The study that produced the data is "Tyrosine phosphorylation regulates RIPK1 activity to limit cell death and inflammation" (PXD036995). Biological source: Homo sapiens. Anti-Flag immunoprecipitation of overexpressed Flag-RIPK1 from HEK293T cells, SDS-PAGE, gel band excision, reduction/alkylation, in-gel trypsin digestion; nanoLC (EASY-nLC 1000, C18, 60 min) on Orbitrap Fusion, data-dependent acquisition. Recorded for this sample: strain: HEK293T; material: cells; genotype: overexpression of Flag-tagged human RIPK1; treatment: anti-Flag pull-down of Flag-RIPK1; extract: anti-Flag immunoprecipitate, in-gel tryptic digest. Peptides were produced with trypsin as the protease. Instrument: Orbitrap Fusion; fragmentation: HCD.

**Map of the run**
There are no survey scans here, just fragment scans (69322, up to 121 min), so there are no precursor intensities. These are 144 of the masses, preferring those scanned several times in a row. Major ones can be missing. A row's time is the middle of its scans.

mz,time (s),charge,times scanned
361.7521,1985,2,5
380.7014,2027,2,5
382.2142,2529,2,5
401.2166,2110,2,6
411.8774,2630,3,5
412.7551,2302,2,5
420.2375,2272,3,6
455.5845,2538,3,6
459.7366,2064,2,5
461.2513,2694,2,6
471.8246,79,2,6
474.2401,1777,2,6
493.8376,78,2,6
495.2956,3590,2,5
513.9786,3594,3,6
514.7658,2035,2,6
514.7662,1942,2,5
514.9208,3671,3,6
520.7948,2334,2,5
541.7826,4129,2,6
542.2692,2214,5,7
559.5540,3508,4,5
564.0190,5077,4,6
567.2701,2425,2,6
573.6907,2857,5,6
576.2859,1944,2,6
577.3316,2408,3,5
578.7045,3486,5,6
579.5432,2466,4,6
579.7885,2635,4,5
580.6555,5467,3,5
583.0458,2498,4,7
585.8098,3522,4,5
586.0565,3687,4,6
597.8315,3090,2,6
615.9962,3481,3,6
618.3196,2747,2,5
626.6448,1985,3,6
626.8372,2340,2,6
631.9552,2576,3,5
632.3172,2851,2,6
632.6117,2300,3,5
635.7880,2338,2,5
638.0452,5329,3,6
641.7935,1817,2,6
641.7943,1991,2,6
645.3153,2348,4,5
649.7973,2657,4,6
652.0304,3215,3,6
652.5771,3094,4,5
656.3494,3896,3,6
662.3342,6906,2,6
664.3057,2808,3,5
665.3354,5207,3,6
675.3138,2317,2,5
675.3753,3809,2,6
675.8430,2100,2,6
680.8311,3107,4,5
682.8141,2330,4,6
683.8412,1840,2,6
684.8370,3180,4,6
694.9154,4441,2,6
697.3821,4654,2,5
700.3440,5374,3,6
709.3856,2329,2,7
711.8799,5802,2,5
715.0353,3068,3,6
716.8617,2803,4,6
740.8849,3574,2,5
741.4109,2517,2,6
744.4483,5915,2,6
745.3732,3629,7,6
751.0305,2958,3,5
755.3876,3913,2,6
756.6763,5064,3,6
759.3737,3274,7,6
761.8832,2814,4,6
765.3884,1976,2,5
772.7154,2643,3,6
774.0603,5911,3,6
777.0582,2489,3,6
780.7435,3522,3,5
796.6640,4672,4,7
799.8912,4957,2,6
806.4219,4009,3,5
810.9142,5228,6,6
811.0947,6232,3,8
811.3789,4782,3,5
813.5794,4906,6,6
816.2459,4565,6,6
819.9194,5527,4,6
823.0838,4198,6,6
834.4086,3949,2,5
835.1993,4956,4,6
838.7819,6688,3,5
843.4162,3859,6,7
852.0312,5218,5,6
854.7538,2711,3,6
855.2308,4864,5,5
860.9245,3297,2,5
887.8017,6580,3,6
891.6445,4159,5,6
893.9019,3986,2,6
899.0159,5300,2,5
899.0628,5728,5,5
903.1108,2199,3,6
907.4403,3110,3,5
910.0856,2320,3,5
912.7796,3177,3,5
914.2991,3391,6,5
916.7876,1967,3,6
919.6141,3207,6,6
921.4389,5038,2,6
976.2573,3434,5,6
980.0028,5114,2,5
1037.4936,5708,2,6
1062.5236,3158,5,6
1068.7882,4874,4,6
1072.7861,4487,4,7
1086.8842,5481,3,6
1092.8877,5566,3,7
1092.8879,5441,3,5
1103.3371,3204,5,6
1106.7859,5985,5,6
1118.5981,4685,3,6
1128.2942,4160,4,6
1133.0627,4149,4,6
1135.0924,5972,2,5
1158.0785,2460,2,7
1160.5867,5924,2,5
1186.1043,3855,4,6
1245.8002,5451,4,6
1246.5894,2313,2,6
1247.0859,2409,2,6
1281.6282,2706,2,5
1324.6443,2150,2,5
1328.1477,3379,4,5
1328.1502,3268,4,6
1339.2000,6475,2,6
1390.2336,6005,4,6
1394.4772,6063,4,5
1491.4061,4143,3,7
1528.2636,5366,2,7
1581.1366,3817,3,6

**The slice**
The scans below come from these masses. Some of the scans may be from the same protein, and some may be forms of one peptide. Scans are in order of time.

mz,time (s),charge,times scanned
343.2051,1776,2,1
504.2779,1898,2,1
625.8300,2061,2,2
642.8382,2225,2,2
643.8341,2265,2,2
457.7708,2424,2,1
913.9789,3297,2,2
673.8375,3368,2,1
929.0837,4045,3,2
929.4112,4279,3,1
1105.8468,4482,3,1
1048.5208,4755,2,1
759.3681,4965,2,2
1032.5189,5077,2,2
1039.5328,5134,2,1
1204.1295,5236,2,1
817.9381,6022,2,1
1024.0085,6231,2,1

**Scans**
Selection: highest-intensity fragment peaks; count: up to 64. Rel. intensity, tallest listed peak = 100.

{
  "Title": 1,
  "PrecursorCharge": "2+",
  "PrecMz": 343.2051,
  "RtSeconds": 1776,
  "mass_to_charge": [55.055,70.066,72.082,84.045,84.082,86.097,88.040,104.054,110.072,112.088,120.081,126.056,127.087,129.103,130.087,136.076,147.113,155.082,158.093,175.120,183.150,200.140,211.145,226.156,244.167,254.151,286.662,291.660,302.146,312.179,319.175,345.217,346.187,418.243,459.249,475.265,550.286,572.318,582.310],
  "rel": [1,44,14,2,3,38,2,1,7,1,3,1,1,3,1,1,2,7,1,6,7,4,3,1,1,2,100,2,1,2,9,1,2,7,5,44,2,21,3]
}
Interpretation: LPGVSGR [very strong, 99%]
Protein: E3 ubiquitin-protein ligase TRIM65 (TRIM65, Q6PJ69)
What each peak is:
imm P: 70.066
imm V: 72.082
imm L/I: 86.097
imm R-NH3: 112.088
int. PG-CO: 127.087
int. PG: 155.082
y1-NH3: 158.093
y1: 175.120
a2: 183.150
b2: 211.145
int. PGV: 254.151
y6^2: 286.662
y3-NH3: 302.146
y3: 319.175
y4: 418.243
y5: 475.265
y6: 572.318

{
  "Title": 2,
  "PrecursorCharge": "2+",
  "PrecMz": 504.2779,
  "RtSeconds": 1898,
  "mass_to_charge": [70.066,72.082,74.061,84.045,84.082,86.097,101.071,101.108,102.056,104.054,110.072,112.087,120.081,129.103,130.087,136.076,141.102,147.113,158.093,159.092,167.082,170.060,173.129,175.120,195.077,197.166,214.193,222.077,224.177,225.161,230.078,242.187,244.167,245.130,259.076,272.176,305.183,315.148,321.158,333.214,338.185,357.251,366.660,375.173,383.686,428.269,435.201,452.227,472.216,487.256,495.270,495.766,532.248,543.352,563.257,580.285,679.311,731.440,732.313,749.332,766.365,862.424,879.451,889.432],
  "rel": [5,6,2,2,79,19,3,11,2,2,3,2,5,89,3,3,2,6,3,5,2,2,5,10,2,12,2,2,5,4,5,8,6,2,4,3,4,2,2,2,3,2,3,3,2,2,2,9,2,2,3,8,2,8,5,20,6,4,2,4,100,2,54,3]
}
Interpretation: KLWQNYR [very strong, 99%]
Protein: E3 ubiquitin-protein ligase TRIM65 (TRIM65, Q6PJ69)
What each peak is:
imm Q-NH3: 84.045
imm K-NH3: 84.082
imm L/I: 86.097
imm Q: 101.071
a1: 101.108
imm R-NH3: 112.087
imm Y: 136.076
y1-NH3: 158.093
imm W: 159.092
y1: 175.120
a2: 214.193
b2-H2O: 224.177
b2-NH3: 225.161
b2: 242.187
int. WQ: 315.148
y2-NH3: 321.158
y2: 338.185
y5-NH3^2: 375.173
y5^2: 383.686
b3: 428.269
y3-NH3: 435.201
y3: 452.227
prec-H2O^2: 495.270
prec-NH3^2: 495.766
y4-NH3: 563.257
y4: 580.285
y5-NH3: 749.332
y5: 766.365
y6-NH3: 862.424
y6: 879.451

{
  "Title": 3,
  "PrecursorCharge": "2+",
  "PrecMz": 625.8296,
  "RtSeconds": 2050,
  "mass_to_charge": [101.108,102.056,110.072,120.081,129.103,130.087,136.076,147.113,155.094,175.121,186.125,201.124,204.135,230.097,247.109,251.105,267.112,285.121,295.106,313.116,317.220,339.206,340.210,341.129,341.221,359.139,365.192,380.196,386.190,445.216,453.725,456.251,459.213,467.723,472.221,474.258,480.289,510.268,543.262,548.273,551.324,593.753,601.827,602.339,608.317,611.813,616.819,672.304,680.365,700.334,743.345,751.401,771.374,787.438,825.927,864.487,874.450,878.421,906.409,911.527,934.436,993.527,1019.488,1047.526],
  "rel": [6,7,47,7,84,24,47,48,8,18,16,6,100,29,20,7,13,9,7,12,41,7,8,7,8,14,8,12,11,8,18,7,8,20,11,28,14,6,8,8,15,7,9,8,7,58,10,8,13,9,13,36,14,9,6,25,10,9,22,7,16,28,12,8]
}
Interpretation: KSNEM(ox)ITNLGK [strong, 90%]
Protein: tRNA (guanine(27)-N(2))-dimethyltransferase (TRMT1L, Q7Z2T5)
What each peak is:
a1: 101.108
imm E: 102.056
y1-H2O: 129.103
y1-NH3: 130.087
y1: 147.113
y2-H2O: 186.125
y2: 204.135
y3: 317.220
b8-NH3^2: 459.213
b8^2: 467.723
prec-H2O^2: 616.819
b8: 934.436
b9: 1047.526

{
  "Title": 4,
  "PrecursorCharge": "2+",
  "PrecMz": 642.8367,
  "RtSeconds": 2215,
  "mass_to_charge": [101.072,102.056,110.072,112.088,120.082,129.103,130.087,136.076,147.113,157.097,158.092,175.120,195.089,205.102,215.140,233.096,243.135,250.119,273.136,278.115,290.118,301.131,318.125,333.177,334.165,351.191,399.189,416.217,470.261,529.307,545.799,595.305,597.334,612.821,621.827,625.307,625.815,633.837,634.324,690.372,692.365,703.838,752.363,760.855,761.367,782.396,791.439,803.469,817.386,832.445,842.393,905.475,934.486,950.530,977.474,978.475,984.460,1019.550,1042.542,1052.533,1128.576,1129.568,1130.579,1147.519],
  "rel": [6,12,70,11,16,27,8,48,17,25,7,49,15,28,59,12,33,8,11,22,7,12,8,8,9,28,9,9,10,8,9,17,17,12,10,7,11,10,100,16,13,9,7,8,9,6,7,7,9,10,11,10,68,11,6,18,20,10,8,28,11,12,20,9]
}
Interpretation: HGRPLELFC(cam)R [very strong, 99%]
Protein: E3 ubiquitin-protein ligase TRIM65 (TRIM65, Q6PJ69)
What each peak is:
imm E: 102.056
imm H: 110.072
imm R-NH3: 112.088
imm F: 120.082
y1-NH3: 158.092
y1: 175.120
b2: 195.089
int. LE-CO: 215.140
int. LE: 243.135
y2-NH3: 318.125
b3-H2O: 333.177
b3-NH3: 334.165
b3: 351.191
y8^2: 545.799
y4: 595.305
prec-H2O^2: 633.837
prec-NH3^2: 634.324
b6: 690.372
y7: 934.486
b8: 950.530
y9-NH3: 1130.579

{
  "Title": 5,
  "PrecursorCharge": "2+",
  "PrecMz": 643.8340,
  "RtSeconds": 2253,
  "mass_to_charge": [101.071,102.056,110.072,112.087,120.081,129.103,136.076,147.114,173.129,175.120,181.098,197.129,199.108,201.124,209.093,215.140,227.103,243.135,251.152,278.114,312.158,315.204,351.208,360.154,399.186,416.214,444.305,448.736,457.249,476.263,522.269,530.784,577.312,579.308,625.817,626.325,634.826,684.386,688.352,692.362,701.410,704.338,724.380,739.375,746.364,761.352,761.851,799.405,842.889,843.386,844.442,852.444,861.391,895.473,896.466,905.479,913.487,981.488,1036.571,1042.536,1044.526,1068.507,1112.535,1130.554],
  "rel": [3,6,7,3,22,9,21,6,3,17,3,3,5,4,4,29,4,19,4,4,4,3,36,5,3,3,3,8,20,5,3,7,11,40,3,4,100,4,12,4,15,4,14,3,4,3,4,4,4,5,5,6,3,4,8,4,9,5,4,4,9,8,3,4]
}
Interpretation: EPFPDGAELRR [very strong, 99%]
Protein: E3 ubiquitin-protein ligase TRIM65 (TRIM65, Q6PJ69)
What each peak is:
a1: 102.056
imm R-NH3: 112.087
imm F: 120.081
y1: 175.120
a2: 199.108
b2-H2O: 209.093
int. EL-CO: 215.140
b2: 227.103
int. EL: 243.135
y6^2: 351.208
int. FPD: 360.154
y3: 444.305
y8-NH3^2: 448.736
y8^2: 457.249
y9-NH3^2: 522.269
y9^2: 530.784
y10^2: 579.308
prec-H2O^2: 634.826
y6-NH3: 684.386
y6: 701.410
y7-NH3: 799.405
y8-H2O: 895.473
y8-NH3: 896.466
y8: 913.487
y9-H2O: 1042.536
b10: 1112.535

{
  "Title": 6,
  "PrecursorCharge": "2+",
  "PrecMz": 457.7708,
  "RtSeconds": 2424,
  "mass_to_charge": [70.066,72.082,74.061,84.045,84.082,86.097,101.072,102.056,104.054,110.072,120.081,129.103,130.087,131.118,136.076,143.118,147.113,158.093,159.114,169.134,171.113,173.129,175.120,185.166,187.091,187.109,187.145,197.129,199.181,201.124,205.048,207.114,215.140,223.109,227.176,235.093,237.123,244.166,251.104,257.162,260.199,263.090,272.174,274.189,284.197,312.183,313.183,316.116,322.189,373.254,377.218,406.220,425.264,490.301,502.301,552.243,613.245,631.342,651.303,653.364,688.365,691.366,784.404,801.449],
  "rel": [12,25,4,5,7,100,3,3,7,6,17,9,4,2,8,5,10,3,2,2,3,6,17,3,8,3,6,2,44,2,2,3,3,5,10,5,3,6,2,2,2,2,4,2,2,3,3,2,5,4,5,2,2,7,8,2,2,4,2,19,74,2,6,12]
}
Interpretation: LLGEEVVR [very strong, 99%]
Protein: Telomere length regulation protein TEL2 homolog (TELO2, Q9Y4R8)
What each peak is:
imm V: 72.082
imm E-H2O: 84.045
imm L/I: 86.097
imm E: 102.056
int. LG-CO: 143.118
y1-NH3: 158.093
int. LG: 171.113
y1: 175.120
a2: 199.181
b2: 227.176
y2-NH3: 257.162
y2: 274.189
b3: 284.197
int. GEE: 316.116
y3: 373.254
y4: 502.301
y5: 631.342
y6: 688.365
y7: 801.449

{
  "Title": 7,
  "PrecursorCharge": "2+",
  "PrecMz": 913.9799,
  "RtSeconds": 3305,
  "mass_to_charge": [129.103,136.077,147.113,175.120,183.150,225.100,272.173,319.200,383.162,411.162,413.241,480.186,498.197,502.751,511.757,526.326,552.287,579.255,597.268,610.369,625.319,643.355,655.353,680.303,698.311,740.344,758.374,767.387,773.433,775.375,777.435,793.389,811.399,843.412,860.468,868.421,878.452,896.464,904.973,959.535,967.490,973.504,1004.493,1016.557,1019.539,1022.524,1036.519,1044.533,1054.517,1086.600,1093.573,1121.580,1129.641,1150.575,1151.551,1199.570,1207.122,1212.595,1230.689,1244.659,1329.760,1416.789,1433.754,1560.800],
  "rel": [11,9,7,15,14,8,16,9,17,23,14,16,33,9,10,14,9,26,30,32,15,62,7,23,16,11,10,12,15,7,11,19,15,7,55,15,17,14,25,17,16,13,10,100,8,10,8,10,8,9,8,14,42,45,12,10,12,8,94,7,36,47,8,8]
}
Interpretation: ASDHSVTLGVSYPQLPR [very strong, 99%]
Protein: E3 ubiquitin-protein ligase TRIM65 (TRIM65, Q6PJ69)
What each peak is:
imm Y: 136.077
y1: 175.120
int. HS: 225.100
y2: 272.173
b4: 411.162
b5-H2O: 480.186
b5: 498.197
b6-H2O: 579.255
b6: 597.268
y5: 610.369
b7-H2O: 680.303
b7: 698.311
y6: 773.433
y14^2: 777.435
b8-H2O: 793.389
b8: 811.399
y7: 860.468
b9: 868.421
y16^2: 878.452
prec-H2O^2: 904.973
y8: 959.535
b10: 967.490
y9: 1016.557
b11-H2O: 1036.519
b11: 1054.517
y10: 1129.641
b12-H2O: 1199.570
y11: 1230.689
y12: 1329.760
y13: 1416.789

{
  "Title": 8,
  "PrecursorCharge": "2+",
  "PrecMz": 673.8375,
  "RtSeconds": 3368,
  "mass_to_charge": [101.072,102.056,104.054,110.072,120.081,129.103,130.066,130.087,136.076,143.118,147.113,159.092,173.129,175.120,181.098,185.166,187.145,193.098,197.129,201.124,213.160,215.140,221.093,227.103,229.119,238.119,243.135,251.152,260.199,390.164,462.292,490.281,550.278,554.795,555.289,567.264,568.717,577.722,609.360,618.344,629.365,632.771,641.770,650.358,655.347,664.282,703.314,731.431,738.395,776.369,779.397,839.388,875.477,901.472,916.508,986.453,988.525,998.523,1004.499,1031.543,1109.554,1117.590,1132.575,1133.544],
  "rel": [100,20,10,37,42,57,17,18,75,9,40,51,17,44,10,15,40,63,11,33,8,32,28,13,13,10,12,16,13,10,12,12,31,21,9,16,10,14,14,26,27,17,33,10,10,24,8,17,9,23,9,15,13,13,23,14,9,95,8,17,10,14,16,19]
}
Interpretation: GYQPYEFTTLK [very strong, 99%]
Protein: Islet cell autoantigen 1 (ICA1, Q05084)
What each peak is:
imm Q: 101.072
imm E: 102.056
imm F: 120.081
y1-H2O: 129.103
y1-NH3: 130.087
imm Y: 136.076
y1: 147.113
a2: 193.098
b2: 221.093
y2: 260.199
y4: 462.292
y9-H2O^2: 554.795
y9-NH3^2: 555.289
y5: 609.360
y6: 738.395
y7: 901.472
y8: 998.523
y9-NH3: 1109.554

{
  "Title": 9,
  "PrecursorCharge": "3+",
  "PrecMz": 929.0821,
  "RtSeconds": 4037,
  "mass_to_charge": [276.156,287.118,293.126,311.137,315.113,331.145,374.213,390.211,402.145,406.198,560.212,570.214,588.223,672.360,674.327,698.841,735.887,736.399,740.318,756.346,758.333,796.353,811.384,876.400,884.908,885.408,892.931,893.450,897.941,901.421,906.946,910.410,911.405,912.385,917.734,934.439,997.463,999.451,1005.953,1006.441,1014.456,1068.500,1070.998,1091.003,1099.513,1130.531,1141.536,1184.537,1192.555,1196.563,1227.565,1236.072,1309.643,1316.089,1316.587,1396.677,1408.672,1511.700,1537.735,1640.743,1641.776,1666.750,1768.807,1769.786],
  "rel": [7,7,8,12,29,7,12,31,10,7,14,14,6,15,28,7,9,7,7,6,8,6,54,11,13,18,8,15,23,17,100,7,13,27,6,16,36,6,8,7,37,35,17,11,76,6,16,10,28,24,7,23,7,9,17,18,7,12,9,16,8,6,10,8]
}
Interpretation: GPC(cam)SWGLC(cam)VQEDSLQAWHNGEAQR [very strong, 99%]
Protein: E3 ubiquitin-protein ligase TRIM65 (TRIM65, Q6PJ69)
What each peak is:
a3: 287.118
b3: 315.113
int. GLC(cam): 331.145
y3: 374.213
b4: 402.145
y7^2: 406.198
b5-H2O: 570.214
b5: 588.223
y6: 674.327
y12^2: 698.841
b7-H2O: 740.318
y13^2: 756.346
b7: 758.333
y7: 811.384
y15-NH3^2: 876.400
y15^2: 884.908
y15^2 M+1: 885.408
y16^2: 934.439
y8: 997.463
y17-NH3^2: 1005.953
y17^2: 1014.456
y9: 1068.500
y18^2: 1070.998
y19-NH3^2: 1091.003
y19^2: 1099.513
y20^2: 1192.555
y10: 1196.563
y21-NH3^2: 1227.565
y21^2: 1236.072
y11: 1309.643
y22^2: 1316.089
y22^2 M+1: 1316.587
y12: 1396.677
y13: 1511.700
y14: 1640.743
y15: 1768.807

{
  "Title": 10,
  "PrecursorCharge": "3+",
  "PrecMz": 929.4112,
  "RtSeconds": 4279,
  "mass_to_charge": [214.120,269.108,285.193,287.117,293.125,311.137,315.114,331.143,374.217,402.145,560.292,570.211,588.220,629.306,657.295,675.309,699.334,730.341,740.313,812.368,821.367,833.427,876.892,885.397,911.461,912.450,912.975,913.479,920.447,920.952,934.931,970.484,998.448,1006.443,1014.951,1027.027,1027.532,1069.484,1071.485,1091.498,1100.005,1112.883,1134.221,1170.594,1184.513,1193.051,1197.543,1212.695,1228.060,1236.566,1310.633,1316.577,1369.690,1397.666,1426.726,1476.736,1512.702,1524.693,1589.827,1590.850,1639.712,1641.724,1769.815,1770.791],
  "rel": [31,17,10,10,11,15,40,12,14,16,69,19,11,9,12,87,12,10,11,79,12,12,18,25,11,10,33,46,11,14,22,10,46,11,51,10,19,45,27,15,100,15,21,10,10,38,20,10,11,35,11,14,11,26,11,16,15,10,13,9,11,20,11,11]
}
Relative to scan 9, the neutral mass is about 0.99 Da heavier. Recurring here: scan 9's b3, b4, b5 and y3. Moved by the same mass: scan 9's y6 to 675.309, y7 to 812.368, y8 to 998.448, y9 to 1069.484, y10 to 1197.543.
Interpretation: GPC(cam)SWGLC(cam)VQEDSLQAWHN(deam)GEAQR [strong, 95%]
Protein: E3 ubiquitin-protein ligase TRIM65 (TRIM65, Q6PJ69)
What each peak is:
a3: 287.117
b3: 315.114
int. SWG: 331.143
y3: 374.217
b4: 402.145
b5-H2O: 570.211
b5: 588.220
y6-H2O: 657.295
y6: 675.309
y12^2: 699.334
b7-H2O: 740.313
y7: 812.368
y14^2: 821.367
y15-NH3^2: 876.892
y15^2: 885.397
y16^2: 934.931
y8: 998.448
y17-NH3^2: 1006.443
y17^2: 1014.951
y9: 1069.484
y18^2: 1071.485
y19-NH3^2: 1091.498
y19^2: 1100.005
y20-NH3^2: 1184.513
y20^2: 1193.051
y10: 1197.543
y21-NH3^2: 1228.060
y21^2: 1236.566
y11: 1310.633
y22^2: 1316.577
y12: 1397.666
y13: 1512.702
y14: 1641.724
y15: 1769.815
b16-H2O: 1770.791

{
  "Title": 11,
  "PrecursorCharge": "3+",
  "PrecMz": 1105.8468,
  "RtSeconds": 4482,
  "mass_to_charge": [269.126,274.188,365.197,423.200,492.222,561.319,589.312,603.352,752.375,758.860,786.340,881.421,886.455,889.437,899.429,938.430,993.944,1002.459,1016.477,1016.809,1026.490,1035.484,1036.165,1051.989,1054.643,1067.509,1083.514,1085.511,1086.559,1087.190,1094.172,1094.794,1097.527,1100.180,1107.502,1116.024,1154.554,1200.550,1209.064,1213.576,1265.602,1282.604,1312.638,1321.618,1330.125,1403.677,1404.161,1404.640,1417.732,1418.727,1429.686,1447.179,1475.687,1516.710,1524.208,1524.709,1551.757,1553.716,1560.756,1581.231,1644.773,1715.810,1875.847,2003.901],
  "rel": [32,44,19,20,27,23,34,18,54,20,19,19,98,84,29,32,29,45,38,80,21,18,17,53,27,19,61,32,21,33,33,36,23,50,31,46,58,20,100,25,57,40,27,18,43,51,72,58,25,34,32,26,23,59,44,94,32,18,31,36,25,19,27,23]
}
Interpretation: GPGGPGSFELWQVQC(cam)AQSFQAGHHYWEVR [very strong, 99%]
Protein: E3 ubiquitin-protein ligase TRIM65 (TRIM65, Q6PJ69)
What each peak is:
b4: 269.126
y2: 274.188
b6: 423.200
b7-H2O: 492.222
y4: 589.312
y5: 752.375
y12^2: 758.860
b9: 786.340
b10-H2O: 881.421
y6: 889.437
b10: 899.429
y15^2: 938.430
y16-NH3^2: 993.944
y16^2: 1002.459
y7: 1026.490
y26^3: 1035.484
y17^2: 1051.989
b11-H2O: 1067.509
y8: 1083.514
b11: 1085.511
prec-NH3^3: 1100.180
y18-NH3^2: 1107.502
y18^2: 1116.024
y9: 1154.554
y19-NH3^2: 1200.550
y19^2: 1209.064
b12: 1213.576
y20^2: 1265.602
y10: 1282.604
b13: 1312.638
y21-NH3^2: 1321.618
y21^2: 1330.125
y11: 1429.686
y23^2: 1447.179
y24^2: 1475.687
y12: 1516.710
y25^2: 1524.208
y25^2 M+1: 1524.709
y27^2: 1581.231
y13: 1644.773
y14: 1715.810
y15: 1875.847
y16: 2003.901

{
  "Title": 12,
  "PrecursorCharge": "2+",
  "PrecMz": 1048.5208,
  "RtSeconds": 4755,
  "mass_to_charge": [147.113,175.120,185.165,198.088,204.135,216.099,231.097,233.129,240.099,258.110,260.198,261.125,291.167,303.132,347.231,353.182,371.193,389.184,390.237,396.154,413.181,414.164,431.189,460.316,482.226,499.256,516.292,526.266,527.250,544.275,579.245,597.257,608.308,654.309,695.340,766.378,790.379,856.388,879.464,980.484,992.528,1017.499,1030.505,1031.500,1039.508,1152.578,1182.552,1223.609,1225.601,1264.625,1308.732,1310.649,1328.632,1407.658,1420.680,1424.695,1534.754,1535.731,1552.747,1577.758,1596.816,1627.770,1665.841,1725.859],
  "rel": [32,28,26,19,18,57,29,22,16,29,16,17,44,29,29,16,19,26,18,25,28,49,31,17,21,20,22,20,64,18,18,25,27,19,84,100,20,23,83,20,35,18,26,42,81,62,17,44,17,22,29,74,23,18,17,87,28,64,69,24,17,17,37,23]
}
Interpretation: QSSQIQNSAC(cam)ILASW(diox)VSGK [strong, 90%]
Protein: E3 ubiquitin-protein ligase TRIM65 (TRIM65, Q6PJ69)
What each peak is:
y1: 147.113
b2-H2O: 198.088
y2: 204.135
b2: 216.099
y3: 291.167
b3: 303.132
y4: 390.237
b4-H2O: 413.181
b4-NH3: 414.164
b4: 431.189
b5-H2O: 526.266
b5-NH3: 527.250
b5: 544.275
y5: 608.308
y6: 695.340
y7: 766.378
b8-NH3: 856.388
y8: 879.464
prec-H2O^2: 1039.508
y10: 1152.578
y11: 1223.609
y12: 1310.649
y13-NH3: 1407.658
y13: 1424.695
y14-NH3: 1535.731
y14: 1552.747
y15: 1665.841

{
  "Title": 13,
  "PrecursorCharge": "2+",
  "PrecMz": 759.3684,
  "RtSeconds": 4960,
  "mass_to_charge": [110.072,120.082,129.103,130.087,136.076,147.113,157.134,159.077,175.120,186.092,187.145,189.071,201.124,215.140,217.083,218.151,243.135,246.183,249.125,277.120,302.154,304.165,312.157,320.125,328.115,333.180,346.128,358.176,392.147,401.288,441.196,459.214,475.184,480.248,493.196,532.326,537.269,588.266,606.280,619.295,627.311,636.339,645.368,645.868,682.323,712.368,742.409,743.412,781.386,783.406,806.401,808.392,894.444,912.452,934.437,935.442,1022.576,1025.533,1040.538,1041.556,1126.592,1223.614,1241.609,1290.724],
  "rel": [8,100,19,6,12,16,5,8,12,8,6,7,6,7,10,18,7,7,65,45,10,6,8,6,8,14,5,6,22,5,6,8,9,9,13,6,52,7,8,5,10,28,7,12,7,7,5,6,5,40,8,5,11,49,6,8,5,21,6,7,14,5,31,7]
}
Interpretation: FEDTLEFVGFDAK [very strong, 99%]
Protein: Cullin-4B (CUL4B, Q13620)
What each peak is:
imm F: 120.082
y1-H2O: 129.103
y1-NH3: 130.087
y1: 147.113
int. TL-CO: 187.145
y2-NH3: 201.124
int. TL: 215.140
int. DT: 217.083
y2: 218.151
int. LE: 243.135
a2: 249.125
b2: 277.120
int. FVG: 304.165
int. GFD: 320.125
int. EDT-H2O: 328.115
y3: 333.180
int. EDT: 346.128
b3: 392.147
int. EDTL: 459.214
b4-H2O: 475.184
y4: 480.248
b4: 493.196
y5: 537.269
b5-H2O: 588.266
b5: 606.280
y6: 636.339
y7: 783.406
y8-H2O: 894.444
y8: 912.452
y9: 1025.533
y10: 1126.592
y11: 1241.609

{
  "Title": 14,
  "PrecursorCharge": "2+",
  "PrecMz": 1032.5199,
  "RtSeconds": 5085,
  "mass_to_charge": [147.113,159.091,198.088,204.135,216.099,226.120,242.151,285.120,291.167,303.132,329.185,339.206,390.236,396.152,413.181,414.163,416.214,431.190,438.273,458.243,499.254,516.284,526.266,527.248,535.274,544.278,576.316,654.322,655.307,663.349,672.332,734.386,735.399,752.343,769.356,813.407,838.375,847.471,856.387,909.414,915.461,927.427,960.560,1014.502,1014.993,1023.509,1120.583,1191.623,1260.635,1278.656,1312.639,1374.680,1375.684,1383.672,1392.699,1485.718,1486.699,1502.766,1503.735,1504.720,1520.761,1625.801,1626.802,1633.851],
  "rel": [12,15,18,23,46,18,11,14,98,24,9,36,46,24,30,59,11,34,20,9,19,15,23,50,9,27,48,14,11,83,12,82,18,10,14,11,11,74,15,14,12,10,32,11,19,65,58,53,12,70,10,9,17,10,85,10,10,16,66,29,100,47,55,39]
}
Compared with scan 12, the neutral mass is about 32.00 Da lighter. The peaks in common include scan 12's b2, b3, b4, b5, y1, y2, y3 and y4. Moved by the same mass: scan 12's y5 to 576.316, y6 to 663.349, y7 to 734.386, y8 to 847.471, y10 to 1120.583.
Interpretation: QSSQIQNSAC(cam)ILASWVSGK [very strong, 99%]
Protein: E3 ubiquitin-protein ligase TRIM65 (TRIM65, Q6PJ69)
What each peak is:
y1: 147.113
imm W: 159.091
b2-H2O: 198.088
y2: 204.135
b2: 216.099
int. QI: 242.151
b3-H2O: 285.120
y3: 291.167
b3: 303.132
int. SQI: 329.185
y4: 390.236
b4-H2O: 413.181
b4-NH3: 414.163
int. SSQI: 416.214
b4: 431.190
int. AC(cam)IL: 458.243
b5-H2O: 526.266
b5-NH3: 527.248
b5: 544.278
y5: 576.316
b6-H2O: 654.322
b6-NH3: 655.307
y6: 663.349
b6: 672.332
y7: 734.386
b7-NH3: 769.356
y8: 847.471
b8-NH3: 856.387
b9-NH3: 927.427
y9: 960.560
prec-H2O^2: 1023.509
y10: 1120.583
y11: 1191.623
y12-H2O: 1260.635
y12: 1278.656
b12-H2O: 1312.639
y13-H2O: 1374.680
y13-NH3: 1375.684
b13-H2O: 1383.672
y13: 1392.699
y14-NH3: 1503.735
y14: 1520.761
y15: 1633.851

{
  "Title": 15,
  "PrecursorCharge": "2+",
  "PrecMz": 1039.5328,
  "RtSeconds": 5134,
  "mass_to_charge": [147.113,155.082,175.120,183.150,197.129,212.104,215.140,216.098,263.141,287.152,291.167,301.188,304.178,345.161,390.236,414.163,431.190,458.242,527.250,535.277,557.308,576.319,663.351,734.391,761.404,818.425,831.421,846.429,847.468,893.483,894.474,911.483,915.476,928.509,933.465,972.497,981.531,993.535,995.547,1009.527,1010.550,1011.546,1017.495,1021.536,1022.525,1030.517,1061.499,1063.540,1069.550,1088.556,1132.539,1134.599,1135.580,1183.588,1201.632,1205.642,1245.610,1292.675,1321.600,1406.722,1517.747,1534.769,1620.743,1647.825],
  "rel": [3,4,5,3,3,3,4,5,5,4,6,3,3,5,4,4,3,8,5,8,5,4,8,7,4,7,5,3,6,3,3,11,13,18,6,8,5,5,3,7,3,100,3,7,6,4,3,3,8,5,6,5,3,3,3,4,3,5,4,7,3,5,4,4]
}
Compared with scan 14, this peptide measures about 14.03 Da heavier. Recurring here: scan 14's b4, y1, y3, y4, y5, y6, y7 and y8. Moved by the same mass: that scan's y10 to 1134.599, y11 to 1205.642, y12 to 1292.675, y13 to 1406.722, y14 to 1534.769.
Interpretation: QSSQIQNSAC(pam)ILASWVSGK [moderate, 75%]
Protein: E3 ubiquitin-protein ligase TRIM65 (TRIM65, Q6PJ69), if the peptide is right
What each peak is:
y1: 147.113
b2: 216.098
y3: 291.167
y4: 390.236
b4-NH3: 414.163
b4: 431.190
int. LASW: 458.242
b5-NH3: 527.250
y5: 576.319
y6: 663.351
y7: 734.391
y8: 847.468
prec-H2O^2: 1030.517
y10: 1134.599
y11: 1205.642
y12: 1292.675
y13: 1406.722
y14-NH3: 1517.747
y14: 1534.769

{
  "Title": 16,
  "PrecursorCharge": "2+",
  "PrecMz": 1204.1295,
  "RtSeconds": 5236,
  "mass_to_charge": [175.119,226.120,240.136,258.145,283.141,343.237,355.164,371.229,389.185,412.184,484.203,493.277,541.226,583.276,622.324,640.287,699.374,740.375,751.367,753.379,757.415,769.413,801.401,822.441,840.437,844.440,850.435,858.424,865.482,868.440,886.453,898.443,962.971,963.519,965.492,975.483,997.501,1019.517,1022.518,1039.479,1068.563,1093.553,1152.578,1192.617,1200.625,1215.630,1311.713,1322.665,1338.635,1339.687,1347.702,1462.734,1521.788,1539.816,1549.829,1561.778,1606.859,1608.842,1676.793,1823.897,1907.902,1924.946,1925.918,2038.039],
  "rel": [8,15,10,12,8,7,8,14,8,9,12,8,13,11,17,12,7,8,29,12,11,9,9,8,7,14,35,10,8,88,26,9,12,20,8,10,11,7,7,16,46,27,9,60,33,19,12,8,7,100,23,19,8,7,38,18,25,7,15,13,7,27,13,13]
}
Interpretation: TLTLC(pam)HQPGAVFPLGPQEEVLS [very weak, 35%]
Protein: E3 ubiquitin-protein ligase TRIM65 (TRIM65, Q6PJ69), if the peptide is right
What each peak is:
int. QP: 226.120
int. QPG: 283.141
int. PQE: 355.164
int. TLC(pam): 389.185
int. GPQE: 412.184
int. PQEE: 484.203
int. PLGPQ: 493.277
int. PQEEV: 583.276
int. PLGPQE: 622.324
b6: 740.375
y7: 801.401
b7-H2O: 850.435
y8: 858.424
b7: 868.440
b8: 965.492
b9: 1022.518
y10: 1068.563
b10: 1093.553
b11: 1192.617
y11: 1215.630
b12-NH3: 1322.665
b12: 1339.687
y15-H2O: 1521.788
y15: 1539.816
b14: 1549.829
b15: 1606.859

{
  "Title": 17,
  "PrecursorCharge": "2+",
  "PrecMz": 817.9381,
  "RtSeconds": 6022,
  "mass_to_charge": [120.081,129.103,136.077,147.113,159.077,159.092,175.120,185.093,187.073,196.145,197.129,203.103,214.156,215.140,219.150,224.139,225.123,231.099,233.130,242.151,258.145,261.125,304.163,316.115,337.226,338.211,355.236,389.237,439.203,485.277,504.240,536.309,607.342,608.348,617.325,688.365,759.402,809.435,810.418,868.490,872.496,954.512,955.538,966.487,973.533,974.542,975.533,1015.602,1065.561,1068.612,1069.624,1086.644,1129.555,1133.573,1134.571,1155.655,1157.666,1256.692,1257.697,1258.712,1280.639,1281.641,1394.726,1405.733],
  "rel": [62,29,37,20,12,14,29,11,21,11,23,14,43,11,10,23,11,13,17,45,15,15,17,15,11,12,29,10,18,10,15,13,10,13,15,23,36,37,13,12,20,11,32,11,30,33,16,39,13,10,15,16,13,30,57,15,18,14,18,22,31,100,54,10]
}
Interpretation: QLIFC(cam)TLAALAEER [very strong, 99%]
Protein: tRNA (guanine(27)-N(2))-dimethyltransferase (TRMT1L, Q7Z2T5)
What each peak is:
imm F: 120.081
y1: 175.120
a2: 214.156
b2-H2O: 224.139
b2-NH3: 225.123
b2: 242.151
y2: 304.163
b3-H2O: 337.226
b3-NH3: 338.211
b3: 355.236
b4-NH3: 485.277
y4: 504.240
y5: 617.325
y6: 688.365
y7: 759.402
y8: 872.496
y9-H2O: 955.538
y9: 973.533
y9 M+1: 974.542
y10: 1133.573
y11: 1280.639

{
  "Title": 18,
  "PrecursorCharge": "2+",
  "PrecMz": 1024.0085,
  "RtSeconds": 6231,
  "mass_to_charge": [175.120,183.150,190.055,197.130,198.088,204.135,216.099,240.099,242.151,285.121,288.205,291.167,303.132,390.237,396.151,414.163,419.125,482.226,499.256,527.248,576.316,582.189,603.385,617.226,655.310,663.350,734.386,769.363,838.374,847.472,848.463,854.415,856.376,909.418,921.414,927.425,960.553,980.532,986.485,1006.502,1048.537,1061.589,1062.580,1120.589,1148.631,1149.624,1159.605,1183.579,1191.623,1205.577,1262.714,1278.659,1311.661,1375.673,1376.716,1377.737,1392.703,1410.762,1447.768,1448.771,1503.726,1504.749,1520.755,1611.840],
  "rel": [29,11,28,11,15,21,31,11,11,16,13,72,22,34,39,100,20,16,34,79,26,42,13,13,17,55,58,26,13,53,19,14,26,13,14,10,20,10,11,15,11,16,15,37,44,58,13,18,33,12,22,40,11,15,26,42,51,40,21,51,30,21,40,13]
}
Against scan 14, the neutral mass is about 17.02 Da lighter. Shared peaks include that scan's y7, y8, y9, y10, y11, y12, y13 and y14. Shifted by that mass: scan 14's b4 to 414.163, b5 to 527.248, b6 to 655.310.
Interpretation: (pyro)-QSSQIQNSAC(cam)ILASWVSGK [very strong, 99%]
Protein: E3 ubiquitin-protein ligase TRIM65 (TRIM65, Q6PJ69)
What each peak is:
int. SQ-H2O: 198.088
y2: 204.135
int. SQ: 216.099
int. QI: 242.151
int. SSQ-H2O: 285.121
y3: 291.167
int. SSQ: 303.132
y4: 390.237
b4-H2O: 396.151
b4: 414.163
a5: 499.256
b5: 527.248
y5: 576.316
b6: 655.310
y6: 663.350
y7: 734.386
b8-H2O: 838.374
y8: 847.472
b8: 856.376
b9-H2O: 909.418
b9: 927.425
y9: 960.553
y10: 1120.589
y11: 1191.623
y12: 1278.659
y13-NH3: 1375.673
y13: 1392.703
y14-NH3: 1503.726
y14: 1520.755

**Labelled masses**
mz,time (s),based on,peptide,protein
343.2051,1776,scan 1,LPGVSGR,TRIM65
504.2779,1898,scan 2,KLWQNYR,TRIM65
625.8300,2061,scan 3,KSNEM(ox)ITNLGK,TRMT1L
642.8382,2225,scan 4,HGRPLELFC(cam)R,TRIM65
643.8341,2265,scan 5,EPFPDGAELRR,TRIM65
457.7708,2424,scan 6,LLGEEVVR,TELO2
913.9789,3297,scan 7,ASDHSVTLGVSYPQLPR,TRIM65
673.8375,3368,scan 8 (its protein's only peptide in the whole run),GYQPYEFTTLK,ICA1 (rests on one peptide)
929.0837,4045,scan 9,GPC(cam)SWGLC(cam)VQEDSLQAWHNGEAQR,TRIM65
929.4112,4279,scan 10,GPC(cam)SWGLC(cam)VQEDSLQAWHN(deam)GEAQR,TRIM65
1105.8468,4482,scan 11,GPGGPGSFELWQVQC(cam)AQSFQAGHHYWEVR,TRIM65
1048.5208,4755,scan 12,QSSQIQNSAC(cam)ILASW(diox)VSGK,TRIM65
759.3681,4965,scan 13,FEDTLEFVGFDAK,CUL4B
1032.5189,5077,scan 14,QSSQIQNSAC(cam)ILASWVSGK,TRIM65
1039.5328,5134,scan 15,QSSQIQNSAC(pam)ILASWVSGK (uncertain),"TRIM65, if the peptide is right"
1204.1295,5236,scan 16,TLTLC(pam)HQPGAVFPLGPQEEVLS (only a guess),"TRIM65, if the peptide is right"
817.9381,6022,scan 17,QLIFC(cam)TLAALAEER,TRMT1L
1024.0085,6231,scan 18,(pyro)-QSSQIQNSAC(cam)ILASWVSGK,TRIM65

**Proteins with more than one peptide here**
- Scans 1, 2, 4, 5, 7, 9, 10, 11, 12, 14 and 18: 8 peptides of E3 ubiquitin-protein ligase TRIM65 (TRIM65, Q6PJ69). These scans cover residues 52-62, 98-107, 165-183, 325-331, 361-406 and 419-449 of its 517 residues. Scans 15 and 16 may belong here too.
- Scans 3 and 17: 2 peptides of tRNA (guanine(27)-N(2))-dimethyltransferase (TRMT1L, Q7Z2T5). These scans cover residues 261-274 and 611-621 of its 733 residues.